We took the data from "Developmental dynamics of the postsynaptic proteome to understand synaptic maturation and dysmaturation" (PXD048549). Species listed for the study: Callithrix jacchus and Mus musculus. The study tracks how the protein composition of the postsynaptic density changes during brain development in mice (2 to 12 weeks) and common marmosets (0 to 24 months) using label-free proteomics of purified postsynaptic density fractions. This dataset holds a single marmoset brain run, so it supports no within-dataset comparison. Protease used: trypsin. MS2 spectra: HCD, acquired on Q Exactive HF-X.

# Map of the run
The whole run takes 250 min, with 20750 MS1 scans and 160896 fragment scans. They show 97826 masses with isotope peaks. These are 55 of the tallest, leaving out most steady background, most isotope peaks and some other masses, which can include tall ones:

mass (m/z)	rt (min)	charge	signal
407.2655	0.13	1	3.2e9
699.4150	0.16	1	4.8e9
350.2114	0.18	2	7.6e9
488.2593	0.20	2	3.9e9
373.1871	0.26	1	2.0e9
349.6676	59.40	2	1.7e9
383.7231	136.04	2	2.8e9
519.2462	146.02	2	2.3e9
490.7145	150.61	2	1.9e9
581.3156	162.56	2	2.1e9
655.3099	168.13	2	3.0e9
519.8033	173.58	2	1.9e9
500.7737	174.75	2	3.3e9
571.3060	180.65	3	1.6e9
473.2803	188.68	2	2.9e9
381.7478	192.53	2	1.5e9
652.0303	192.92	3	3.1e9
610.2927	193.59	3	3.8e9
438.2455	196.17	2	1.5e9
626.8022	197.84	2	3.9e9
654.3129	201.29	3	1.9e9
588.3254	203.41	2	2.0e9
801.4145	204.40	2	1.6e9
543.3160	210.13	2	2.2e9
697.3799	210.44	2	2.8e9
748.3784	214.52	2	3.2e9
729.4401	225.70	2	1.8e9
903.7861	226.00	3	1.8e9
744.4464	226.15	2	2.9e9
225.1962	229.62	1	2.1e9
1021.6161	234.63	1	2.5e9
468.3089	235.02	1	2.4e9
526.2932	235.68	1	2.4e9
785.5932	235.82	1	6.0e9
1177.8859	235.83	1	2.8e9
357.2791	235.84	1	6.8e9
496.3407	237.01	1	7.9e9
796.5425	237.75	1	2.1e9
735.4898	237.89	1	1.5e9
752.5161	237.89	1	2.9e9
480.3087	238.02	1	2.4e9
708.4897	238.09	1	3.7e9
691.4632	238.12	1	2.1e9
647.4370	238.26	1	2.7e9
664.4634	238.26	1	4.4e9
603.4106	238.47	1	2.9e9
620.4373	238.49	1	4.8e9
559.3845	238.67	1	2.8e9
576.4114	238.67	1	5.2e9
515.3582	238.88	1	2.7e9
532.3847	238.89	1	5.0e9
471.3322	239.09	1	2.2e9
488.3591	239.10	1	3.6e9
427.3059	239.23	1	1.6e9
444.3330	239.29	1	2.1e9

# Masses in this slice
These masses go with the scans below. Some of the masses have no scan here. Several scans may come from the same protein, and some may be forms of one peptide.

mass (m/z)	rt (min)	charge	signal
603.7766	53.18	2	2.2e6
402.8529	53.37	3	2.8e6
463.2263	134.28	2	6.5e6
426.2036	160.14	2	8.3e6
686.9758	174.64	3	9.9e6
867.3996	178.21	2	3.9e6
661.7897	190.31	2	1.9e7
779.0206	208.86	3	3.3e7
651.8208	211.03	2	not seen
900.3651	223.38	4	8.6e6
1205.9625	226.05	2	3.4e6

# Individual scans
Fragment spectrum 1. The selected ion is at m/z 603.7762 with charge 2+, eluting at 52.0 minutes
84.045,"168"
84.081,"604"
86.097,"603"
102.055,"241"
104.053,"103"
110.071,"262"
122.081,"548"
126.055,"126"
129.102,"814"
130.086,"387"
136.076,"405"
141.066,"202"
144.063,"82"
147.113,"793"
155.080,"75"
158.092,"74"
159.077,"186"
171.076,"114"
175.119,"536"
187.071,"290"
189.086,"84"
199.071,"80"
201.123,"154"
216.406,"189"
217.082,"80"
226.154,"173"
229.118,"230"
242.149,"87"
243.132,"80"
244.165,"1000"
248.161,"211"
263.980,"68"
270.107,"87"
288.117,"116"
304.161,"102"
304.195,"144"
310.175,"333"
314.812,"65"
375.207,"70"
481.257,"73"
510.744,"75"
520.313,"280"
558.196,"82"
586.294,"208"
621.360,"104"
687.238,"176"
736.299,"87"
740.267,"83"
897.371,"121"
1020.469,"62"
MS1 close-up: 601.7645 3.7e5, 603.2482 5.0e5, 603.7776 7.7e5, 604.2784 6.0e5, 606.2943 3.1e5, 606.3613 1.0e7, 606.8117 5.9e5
Labelled peaks:
* 147.113 = y1
* 310.175 = y2
* 520.313 = y4
* 621.360 = y5
* 1020.469 = y8
* 510.744 = y8 2+
* 187.071 = b2
* 288.117 = b3
* 687.238 = b6
* 897.371 = b8
* 129.102 = y1-H2O
* 130.086 = y1-NH3
* 270.107 = b3-H2O
* 159.077 = a2
* 84.045 = imm. E-H2O
* 84.081 = imm. K-NH3
* 86.097 = imm. L/I
* 102.055 = imm. E
* 110.071 = imm. H
* 136.076 = imm. Y
Best hit: GETC(cm)HTPLYK
Reliability: near certain, 99%

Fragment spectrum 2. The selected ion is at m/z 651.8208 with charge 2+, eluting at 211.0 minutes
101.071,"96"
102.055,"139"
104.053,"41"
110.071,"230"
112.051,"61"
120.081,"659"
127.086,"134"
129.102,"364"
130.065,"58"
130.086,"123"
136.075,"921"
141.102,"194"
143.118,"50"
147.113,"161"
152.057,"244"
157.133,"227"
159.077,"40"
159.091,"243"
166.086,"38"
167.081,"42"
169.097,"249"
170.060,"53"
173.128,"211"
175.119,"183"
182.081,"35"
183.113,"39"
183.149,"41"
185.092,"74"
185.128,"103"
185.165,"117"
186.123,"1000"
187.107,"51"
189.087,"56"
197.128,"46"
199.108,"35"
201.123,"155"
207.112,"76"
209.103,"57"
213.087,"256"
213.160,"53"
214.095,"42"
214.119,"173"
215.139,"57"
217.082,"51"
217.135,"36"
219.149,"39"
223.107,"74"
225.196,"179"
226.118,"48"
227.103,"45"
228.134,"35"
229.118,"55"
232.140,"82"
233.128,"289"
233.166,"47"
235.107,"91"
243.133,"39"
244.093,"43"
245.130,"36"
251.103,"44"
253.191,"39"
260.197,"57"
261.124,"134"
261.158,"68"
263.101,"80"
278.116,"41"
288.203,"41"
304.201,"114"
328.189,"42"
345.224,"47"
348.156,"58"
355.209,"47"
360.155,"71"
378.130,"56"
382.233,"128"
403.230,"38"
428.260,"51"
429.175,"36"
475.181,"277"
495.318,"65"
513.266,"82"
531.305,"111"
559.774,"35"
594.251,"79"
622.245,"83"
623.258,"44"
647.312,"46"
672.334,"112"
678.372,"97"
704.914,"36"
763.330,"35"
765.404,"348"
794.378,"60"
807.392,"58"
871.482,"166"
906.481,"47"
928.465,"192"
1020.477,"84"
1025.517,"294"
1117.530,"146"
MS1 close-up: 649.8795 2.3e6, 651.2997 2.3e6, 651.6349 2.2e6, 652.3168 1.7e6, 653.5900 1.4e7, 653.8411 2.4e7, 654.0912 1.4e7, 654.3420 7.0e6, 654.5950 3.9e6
Labelled peaks:
* 175.119 = y1
* 232.140 = y2
* 345.224 = y3
* 531.305 = y4
* 678.372 = y5
* 765.404 = y6
* 928.465 = y7
* 1025.517 = y8
* 513.266 = y8 2+
* 278.116 = b3
* 348.156 = internal PYS
* 120.081 = imm. F
* 136.075 = imm. Y
* 159.091 = imm. W
Best hit: GGYPYSFWIGR
Reliability: near certain, 99%

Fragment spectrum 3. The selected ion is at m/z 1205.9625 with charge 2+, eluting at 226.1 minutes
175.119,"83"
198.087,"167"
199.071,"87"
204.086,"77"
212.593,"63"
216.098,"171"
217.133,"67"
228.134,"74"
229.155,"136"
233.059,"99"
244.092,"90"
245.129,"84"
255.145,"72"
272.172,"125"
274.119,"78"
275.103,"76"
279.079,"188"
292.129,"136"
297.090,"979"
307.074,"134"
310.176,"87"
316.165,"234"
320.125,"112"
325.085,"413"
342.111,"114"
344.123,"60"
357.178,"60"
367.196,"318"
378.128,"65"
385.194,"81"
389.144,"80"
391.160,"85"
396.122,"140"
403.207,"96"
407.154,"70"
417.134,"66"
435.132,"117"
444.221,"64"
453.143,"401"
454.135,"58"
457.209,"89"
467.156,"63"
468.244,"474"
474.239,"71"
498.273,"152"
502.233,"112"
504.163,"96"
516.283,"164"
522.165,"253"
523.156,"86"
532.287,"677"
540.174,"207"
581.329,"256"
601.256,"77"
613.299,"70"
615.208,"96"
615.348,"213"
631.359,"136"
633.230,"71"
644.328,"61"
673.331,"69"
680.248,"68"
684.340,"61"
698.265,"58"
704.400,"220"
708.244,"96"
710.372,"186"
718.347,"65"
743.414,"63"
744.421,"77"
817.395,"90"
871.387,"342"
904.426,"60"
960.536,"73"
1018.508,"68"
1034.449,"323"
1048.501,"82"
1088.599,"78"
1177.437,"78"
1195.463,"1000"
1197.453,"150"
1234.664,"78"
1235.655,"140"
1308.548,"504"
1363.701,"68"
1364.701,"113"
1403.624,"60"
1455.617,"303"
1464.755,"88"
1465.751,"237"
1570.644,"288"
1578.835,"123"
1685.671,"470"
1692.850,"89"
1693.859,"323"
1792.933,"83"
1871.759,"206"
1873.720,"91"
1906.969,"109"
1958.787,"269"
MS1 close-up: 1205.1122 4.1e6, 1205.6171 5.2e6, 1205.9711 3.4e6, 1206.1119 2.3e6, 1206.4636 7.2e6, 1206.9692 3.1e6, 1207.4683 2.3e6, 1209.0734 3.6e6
Labelled peaks:
* 310.176 = y2
* 367.196 = y3
* 468.244 = y4
* 581.329 = y5
* 710.372 = y6
* 871.387 = y7
* 1034.449 = y8
* 1195.463 = y9
* 1308.548 = y10
* 1455.617 = y11
* 1570.644 = y12
* 1685.671 = y13
* 1871.759 = y14
* 1958.787 = y15
* 325.085 = b2
* 453.143 = b3
* 540.174 = b4
* 307.074 = b2-H2O
* 435.132 = b3-H2O
* 522.165 = b4-H2O
* 708.244 = b5-H2O
* 297.090 = a2
* 1197.453 = p-NH3 2+
* 198.087 = internal QS-H2O
* 216.098 = internal QS
* 274.119 = internal SW
* 275.103 = internal IC(cm)
* 292.129 = internal YQ
* 378.128 = internal DDF
* 389.144 = internal SWD
Best hit: C(cm)YQSWDDFIC(cm)YC(cm)ELTGYK
Reliability: near certain, 99%

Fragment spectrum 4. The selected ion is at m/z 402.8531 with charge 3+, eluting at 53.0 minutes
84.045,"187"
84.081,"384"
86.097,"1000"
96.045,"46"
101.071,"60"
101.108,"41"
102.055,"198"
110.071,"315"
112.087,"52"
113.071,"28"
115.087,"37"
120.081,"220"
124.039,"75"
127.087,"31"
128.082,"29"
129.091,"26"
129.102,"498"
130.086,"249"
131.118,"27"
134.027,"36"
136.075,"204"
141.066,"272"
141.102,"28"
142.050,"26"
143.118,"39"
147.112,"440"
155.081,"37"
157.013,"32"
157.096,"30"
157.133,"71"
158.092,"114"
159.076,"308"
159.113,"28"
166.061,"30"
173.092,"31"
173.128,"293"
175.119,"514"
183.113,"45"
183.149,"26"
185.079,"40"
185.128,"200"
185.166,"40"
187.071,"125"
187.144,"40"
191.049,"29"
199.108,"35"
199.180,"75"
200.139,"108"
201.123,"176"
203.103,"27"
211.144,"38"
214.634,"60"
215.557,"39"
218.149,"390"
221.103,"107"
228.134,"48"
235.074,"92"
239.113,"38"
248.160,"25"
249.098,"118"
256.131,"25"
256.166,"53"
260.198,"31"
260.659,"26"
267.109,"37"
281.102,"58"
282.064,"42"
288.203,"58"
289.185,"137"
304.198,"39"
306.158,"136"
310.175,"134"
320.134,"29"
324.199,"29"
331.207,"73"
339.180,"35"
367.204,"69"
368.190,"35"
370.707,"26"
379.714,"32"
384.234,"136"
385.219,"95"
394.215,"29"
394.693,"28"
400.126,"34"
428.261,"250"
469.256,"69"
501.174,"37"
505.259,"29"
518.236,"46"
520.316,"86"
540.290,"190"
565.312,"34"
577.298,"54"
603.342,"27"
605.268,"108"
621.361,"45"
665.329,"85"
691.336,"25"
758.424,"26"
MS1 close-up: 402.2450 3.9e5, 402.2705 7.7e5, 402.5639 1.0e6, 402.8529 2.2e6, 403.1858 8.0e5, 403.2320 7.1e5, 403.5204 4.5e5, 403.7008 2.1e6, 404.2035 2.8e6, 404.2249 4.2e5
Same neutral mass as scan 1, at another charge. Shared peaks include scan 1's b2, y1, y2, y4 and y5.
Labelled peaks:
* 147.112 = y1
* 310.175 = y2
* 520.316 = y4
* 260.659 = y4 2+
* 621.361 = y5
* 758.424 = y6
* 379.714 = y6 2+
* 187.071 = b2
* 129.102 = y1-H2O
* 130.086 = y1-NH3
* 603.342 = y5-H2O
* 370.707 = y6-H2O 2+
* 159.076 = a2
* 400.126 = internal TC(cm)H
* 501.174 = internal TC(cm)HT
* 84.045 = imm. E-H2O
* 84.081 = imm. K-NH3
* 86.097 = imm. L/I
* 101.108 = imm. K
* 102.055 = imm. E
* 110.071 = imm. H
* 136.075 = imm. Y
Best hit: GETC(cm)HTPLYK
Reliability: near certain, 99%

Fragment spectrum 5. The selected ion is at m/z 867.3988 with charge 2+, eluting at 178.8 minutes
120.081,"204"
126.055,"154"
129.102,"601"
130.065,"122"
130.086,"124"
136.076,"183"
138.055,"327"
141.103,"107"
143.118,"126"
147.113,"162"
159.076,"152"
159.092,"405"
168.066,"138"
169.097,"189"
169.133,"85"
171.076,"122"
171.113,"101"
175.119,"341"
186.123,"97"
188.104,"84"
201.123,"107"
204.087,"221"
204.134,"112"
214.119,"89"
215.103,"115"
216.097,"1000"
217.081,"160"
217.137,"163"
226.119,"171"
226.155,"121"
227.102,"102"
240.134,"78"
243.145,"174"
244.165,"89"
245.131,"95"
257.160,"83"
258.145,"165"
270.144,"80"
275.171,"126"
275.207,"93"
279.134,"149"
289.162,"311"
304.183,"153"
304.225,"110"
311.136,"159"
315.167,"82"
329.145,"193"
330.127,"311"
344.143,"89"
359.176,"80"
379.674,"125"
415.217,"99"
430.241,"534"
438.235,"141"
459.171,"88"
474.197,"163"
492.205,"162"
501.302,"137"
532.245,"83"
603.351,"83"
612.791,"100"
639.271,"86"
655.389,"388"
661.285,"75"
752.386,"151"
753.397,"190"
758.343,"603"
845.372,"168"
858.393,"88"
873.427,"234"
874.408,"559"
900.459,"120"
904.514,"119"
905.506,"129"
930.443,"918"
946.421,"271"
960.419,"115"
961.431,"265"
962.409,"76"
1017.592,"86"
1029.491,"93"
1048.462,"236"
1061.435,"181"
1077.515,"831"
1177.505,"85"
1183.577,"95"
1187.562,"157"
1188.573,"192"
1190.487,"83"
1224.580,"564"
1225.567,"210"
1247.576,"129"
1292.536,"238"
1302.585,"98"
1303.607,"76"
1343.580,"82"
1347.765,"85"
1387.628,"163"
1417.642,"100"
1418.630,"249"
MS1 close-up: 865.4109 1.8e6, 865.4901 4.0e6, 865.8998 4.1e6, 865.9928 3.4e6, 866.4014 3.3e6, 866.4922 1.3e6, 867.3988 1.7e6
Labelled peaks:
* 175.119 = y1
* 430.241 = y4
* 655.389 = y6
* 873.427 = y8
* 930.443 = y9
* 1077.515 = y10
* 1224.580 = y11
* 612.791 = y11 2+
* 159.076 = b2
* 329.145 = b4-H2O
* 492.205 = b5-H2O
* 639.271 = b6-H2O
* 858.393 = p-H2O 2+
* 120.081 = imm. F
* 136.076 = imm. Y
Best hit: TGTSYFFGGC(cm)PKPASR
Reliability: near certain, 99%

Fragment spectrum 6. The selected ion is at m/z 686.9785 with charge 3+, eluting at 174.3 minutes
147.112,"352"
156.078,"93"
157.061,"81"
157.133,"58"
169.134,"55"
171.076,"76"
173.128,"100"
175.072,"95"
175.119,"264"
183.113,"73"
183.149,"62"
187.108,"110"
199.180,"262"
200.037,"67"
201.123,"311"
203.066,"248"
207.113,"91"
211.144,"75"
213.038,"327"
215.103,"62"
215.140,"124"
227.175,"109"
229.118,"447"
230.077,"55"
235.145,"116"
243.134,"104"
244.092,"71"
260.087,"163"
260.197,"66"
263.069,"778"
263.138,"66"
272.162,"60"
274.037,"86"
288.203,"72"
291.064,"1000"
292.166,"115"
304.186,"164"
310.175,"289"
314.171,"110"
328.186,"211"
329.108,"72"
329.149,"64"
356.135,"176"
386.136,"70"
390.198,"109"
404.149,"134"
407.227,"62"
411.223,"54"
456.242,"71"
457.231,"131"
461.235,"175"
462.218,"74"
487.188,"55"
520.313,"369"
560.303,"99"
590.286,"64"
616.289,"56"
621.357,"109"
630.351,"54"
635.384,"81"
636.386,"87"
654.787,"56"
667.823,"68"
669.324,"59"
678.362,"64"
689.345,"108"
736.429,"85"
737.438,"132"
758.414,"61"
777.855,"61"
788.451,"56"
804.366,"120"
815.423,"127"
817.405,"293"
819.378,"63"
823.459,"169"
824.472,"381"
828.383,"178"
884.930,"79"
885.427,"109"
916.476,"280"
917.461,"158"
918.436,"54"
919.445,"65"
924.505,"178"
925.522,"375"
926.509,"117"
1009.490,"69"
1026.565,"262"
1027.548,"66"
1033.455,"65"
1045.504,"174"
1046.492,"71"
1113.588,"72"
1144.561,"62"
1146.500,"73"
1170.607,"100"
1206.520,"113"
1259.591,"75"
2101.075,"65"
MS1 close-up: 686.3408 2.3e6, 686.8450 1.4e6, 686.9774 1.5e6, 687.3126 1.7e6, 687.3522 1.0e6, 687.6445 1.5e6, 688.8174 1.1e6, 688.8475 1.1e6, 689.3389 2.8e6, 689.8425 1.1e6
Compared with scan 1, this peptide measures about 852.38 Da heavier. The peaks in common include that scan's y1, y2, y4 and y5.
Labelled peaks:
* 147.112 = y1
* 310.175 = y2
* 520.313 = y4
* 621.357 = y5
* 758.414 = y6
* 919.445 = y7
* 667.823 = y11 2+
* 777.855 = y13 2+
* 828.383 = y14 2+
* 884.930 = y15 2+
* 590.286 = y15 3+
* 291.064 = b2
* 404.149 = b3
* 292.166 = y2-H2O
* 819.378 = y14-H2O 2+
* 386.136 = b3-H2O
* 487.188 = b4-H2O
* 263.069 = a2
* 272.162 = internal LTG
* 885.427 = y15 2+ isotope
Best hit: C(cm)ELTGYKGETC(cm)HTPLYK
Reliability: near certain, 99%

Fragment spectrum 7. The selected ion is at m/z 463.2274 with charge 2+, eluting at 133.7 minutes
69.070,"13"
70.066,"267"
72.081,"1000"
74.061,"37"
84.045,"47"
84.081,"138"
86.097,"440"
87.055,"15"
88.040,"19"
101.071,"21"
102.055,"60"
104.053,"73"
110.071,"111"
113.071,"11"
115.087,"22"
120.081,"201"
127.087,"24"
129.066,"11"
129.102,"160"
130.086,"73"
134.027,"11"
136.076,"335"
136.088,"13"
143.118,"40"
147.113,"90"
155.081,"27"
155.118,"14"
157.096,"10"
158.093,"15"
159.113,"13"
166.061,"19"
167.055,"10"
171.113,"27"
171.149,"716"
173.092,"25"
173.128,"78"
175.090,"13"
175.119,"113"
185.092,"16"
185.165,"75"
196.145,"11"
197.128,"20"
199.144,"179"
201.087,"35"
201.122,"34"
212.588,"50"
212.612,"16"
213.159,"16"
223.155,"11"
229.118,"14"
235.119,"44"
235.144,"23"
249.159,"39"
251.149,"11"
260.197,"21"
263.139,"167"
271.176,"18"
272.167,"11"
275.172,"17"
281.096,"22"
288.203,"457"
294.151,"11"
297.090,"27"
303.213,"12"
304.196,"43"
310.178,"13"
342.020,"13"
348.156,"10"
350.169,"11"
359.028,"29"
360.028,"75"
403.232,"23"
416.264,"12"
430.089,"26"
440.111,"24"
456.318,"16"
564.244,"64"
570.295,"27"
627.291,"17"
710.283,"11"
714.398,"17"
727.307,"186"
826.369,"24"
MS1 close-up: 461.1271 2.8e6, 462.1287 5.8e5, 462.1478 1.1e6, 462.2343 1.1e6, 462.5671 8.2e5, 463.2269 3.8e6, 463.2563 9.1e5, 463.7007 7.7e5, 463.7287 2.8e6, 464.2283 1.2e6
Labelled peaks:
* 175.119 = y1
* 288.203 = y2
* 403.232 = y3
* 564.244 = y4
* 727.307 = y5
* 826.369 = y6
* 199.144 = b2
* 158.093 = y1-NH3
* 271.176 = y2-NH3
* 710.283 = y5-NH3
* 171.149 = a2
* 201.122 = internal DI-CO
* 229.118 = internal DI
* 235.144 = internal VY-CO
* 263.139 = internal VY
* 440.111 = internal YC(cm)D
* 72.081 = imm. V
* 86.097 = imm. L/I
* 88.040 = imm. D
* 136.076 = imm. Y
Best hit: VVYC(cm)DIR
Reliability: near certain, 99%

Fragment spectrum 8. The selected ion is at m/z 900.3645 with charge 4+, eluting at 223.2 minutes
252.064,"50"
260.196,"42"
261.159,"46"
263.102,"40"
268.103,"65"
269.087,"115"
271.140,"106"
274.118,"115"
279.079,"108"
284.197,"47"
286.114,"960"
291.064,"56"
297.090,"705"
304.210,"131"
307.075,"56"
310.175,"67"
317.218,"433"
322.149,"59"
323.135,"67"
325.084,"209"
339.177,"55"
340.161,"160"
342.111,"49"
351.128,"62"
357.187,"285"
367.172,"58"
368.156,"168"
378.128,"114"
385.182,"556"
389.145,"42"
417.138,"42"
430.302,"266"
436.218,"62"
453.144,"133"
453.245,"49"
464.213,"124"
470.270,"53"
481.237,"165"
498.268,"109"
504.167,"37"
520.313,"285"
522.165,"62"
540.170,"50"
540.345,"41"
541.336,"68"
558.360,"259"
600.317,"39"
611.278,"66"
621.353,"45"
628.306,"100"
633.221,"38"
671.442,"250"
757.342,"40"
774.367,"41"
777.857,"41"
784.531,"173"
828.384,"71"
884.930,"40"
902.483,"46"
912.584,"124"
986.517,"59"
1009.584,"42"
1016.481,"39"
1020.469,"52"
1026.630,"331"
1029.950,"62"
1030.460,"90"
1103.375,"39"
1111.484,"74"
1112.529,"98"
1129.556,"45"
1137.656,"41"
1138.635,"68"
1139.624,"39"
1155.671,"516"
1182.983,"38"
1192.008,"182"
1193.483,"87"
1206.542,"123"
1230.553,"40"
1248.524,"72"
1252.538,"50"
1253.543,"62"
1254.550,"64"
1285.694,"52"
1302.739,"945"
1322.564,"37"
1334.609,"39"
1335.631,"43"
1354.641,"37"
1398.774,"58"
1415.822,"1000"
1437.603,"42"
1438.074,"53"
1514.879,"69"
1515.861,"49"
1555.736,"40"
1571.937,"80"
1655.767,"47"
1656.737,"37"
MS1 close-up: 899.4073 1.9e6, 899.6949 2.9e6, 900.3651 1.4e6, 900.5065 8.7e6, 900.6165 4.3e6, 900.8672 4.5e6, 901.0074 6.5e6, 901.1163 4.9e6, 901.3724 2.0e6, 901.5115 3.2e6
Against scan 3, the neutral mass is about 1187.52 Da heavier. Shared peaks include scan 3's b2, b3, b4 and y2. Shifted by that mass: that scan's y4 to 1655.767 (y14 here).
Labelled peaks:
* 310.175 = y2
* 520.313 = y4
* 621.353 = y5
* 1020.469 = y8
* 1206.542 = y10
* 777.857 = y13 2+
* 1655.767 = y14
* 828.384 = y14 2+
* 884.930 = y15 2+
* 1029.950 = y17 2+
* 1111.484 = y18 2+
* 1192.008 = y19 2+
* 1248.524 = y20 2+
* 325.084 = b2
* 453.144 = b3
* 540.170 = b4
* 1103.375 = b8
* 1182.983 = y19-H2O 2+
* 307.075 = b2-H2O
* 522.165 = b4-H2O
* 297.090 = a2
* 1030.460 = y17 2+ isotope
Best hit: C(cm)YQSWDDFIC(cm)YC(cm)ELTGYKGETC(cm)HTPLYK
Reliability: near certain, 99%
Probably co-isolated: NNGVLFENQLLQIGLK, 2+, precursor 900.50. Ions: y2 260.196, b3 286.114, y3 317.218, b4 385.182, y4 430.302, b5 498.268, y5 558.360, y6 671.442, y8 912.584, b9 1016.481, y9 1026.630, b10 1129.556, y10 1155.671, y11 1302.739, y12 1415.822, y13 1514.879

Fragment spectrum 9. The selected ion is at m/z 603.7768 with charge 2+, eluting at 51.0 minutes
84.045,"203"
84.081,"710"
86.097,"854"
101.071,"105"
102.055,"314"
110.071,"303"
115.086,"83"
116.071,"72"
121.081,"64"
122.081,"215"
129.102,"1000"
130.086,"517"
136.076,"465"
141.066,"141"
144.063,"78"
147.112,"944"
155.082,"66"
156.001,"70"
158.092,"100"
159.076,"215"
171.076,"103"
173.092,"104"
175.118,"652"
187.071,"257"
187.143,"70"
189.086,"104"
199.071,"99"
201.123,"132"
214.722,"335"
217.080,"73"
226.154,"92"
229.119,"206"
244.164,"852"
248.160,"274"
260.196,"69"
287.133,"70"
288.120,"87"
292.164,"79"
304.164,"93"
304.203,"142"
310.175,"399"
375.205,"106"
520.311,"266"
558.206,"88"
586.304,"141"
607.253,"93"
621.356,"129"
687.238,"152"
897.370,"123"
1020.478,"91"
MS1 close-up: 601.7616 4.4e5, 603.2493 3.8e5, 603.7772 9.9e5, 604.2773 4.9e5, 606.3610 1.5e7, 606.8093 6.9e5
Same precursor as scan 1. The peaks in common include that scan's b3, b6, b8, y1, y2, y4, y5 and y8.
Labelled peaks:
* 147.112 = y1
* 310.175 = y2
* 520.311 = y4
* 621.356 = y5
* 1020.478 = y8
* 187.071 = b2
* 288.120 = b3
* 687.238 = b6
* 897.370 = b8
* 129.102 = y1-H2O
* 130.086 = y1-NH3
* 292.164 = y2-H2O
* 159.076 = a2
* 84.045 = imm. E-H2O
* 84.081 = imm. K-NH3
* 86.097 = imm. L/I
* 102.055 = imm. E
* 110.071 = imm. H
* 136.076 = imm. Y
Best hit: GETC(cm)HTPLYK
Reliability: near certain, 99%

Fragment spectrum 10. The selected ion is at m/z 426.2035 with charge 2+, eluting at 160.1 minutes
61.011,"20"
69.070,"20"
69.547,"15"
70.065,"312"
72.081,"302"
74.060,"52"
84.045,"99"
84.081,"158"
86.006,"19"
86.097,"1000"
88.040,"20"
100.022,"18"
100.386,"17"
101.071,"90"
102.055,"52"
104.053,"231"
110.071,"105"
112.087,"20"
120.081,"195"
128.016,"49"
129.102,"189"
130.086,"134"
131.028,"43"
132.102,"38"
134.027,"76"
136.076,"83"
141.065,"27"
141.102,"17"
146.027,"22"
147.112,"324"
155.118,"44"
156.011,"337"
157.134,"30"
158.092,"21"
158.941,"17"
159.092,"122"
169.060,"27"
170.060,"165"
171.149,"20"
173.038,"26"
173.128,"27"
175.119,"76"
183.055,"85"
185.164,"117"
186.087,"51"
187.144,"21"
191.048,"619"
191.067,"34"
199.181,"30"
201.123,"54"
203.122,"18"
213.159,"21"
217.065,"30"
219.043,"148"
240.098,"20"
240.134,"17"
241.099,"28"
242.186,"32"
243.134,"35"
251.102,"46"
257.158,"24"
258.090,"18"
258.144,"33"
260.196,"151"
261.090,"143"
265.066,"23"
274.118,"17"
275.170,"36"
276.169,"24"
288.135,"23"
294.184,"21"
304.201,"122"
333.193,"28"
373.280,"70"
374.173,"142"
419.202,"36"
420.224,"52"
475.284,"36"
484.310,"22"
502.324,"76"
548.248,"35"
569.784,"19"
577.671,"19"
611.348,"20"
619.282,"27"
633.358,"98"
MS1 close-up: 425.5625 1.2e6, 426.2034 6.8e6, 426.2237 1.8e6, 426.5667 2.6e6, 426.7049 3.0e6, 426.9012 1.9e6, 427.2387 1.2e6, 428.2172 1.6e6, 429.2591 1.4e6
Labelled peaks:
* 147.112 = y1
* 260.196 = y2
* 373.280 = y3
* 502.324 = y4
* 633.358 = y5
* 219.043 = b2
* 129.102 = y1-H2O
* 130.086 = y1-NH3
* 242.186 = y2-H2O
* 484.310 = y4-H2O
* 191.048 = a2
* 374.173 = internal MEL
* 84.045 = imm. E-H2O
* 84.081 = imm. K-NH3
* 86.097 = imm. L/I
* 102.055 = imm. E
* 104.053 = imm. M
Best hit: GC(cm)MELLK
Reliability: near certain, 98%

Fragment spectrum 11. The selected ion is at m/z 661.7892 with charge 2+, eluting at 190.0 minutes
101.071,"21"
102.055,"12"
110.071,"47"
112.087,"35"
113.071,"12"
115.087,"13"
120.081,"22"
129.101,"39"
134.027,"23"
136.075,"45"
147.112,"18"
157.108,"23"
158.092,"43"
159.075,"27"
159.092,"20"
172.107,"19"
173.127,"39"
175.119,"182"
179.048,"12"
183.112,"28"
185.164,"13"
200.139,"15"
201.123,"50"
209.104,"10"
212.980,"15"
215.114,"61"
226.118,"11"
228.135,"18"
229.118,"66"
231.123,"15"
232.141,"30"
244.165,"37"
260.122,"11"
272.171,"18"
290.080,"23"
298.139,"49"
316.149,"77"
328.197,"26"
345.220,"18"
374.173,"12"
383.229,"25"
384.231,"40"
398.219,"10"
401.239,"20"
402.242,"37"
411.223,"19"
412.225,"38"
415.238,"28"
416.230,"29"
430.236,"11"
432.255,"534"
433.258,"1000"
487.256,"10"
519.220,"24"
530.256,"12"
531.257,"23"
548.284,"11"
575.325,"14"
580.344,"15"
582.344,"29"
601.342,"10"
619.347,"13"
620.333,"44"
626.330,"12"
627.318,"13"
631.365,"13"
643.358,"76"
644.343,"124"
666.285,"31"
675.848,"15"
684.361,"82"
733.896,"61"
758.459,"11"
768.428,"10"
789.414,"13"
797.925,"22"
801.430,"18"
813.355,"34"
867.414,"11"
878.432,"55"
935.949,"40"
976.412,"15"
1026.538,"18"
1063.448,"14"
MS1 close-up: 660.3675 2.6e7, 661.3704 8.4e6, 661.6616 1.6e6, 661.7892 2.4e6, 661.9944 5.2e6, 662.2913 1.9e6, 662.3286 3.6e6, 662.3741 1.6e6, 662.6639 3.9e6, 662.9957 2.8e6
Relative to scan 5, the neutral mass is about 411.22 Da lighter. Shared peaks include scan 5's b2. Moved by the same mass: that scan's y6 to 244.165 (y2 here), y9 to 519.220 (y5 here), y10 to 666.285 (y6 here), y11 to 813.355 (y7 here).
Labelled peaks:
* 147.112 = y1
* 244.165 = y2
* 519.220 = y5
* 666.285 = y6
* 813.355 = y7
* 976.412 = y8
* 1063.448 = y9
* 159.075 = b2
* 260.122 = b3
* 129.101 = y1-H2O
* 120.081 = imm. F
* 136.075 = imm. Y
Best hit: TGTSYFFGGC(cm)PK
Reliability: very likely, 90%

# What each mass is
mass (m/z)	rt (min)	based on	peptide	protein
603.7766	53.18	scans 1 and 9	GETC(cm)HTPLYK	CNTNAP1
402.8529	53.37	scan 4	GETC(cm)HTPLYK	CNTNAP1
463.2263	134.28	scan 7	VVYC(cm)DIR	CNTNAP1
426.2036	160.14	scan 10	GC(cm)MELLK	CNTNAP1
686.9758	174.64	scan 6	C(cm)ELTGYKGETC(cm)HTPLYK	CNTNAP1
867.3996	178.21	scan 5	TGTSYFFGGC(cm)PKPASR	CNTNAP1
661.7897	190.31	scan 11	TGTSYFFGGC(cm)PK	CNTNAP1
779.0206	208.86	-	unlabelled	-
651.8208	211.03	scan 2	GGYPYSFWIGR	CNTNAP1
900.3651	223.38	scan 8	C(cm)YQSWDDFIC(cm)YC(cm)ELTGYKGETC(cm)HTPLYK	CNTNAP1
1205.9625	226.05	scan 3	C(cm)YQSWDDFIC(cm)YC(cm)ELTGYK	CNTNAP1

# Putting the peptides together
- Scans 1, 2, 3, 4, 5, 6, 7, 8, 9, 10 and 11: 9 peptides of Contactin-associated protein 1 (CNTNAP1, U3F7V4). These scans cover residues 477-492, 504-510, 554-581, 611-617 and 686-696 of its 1377 residues.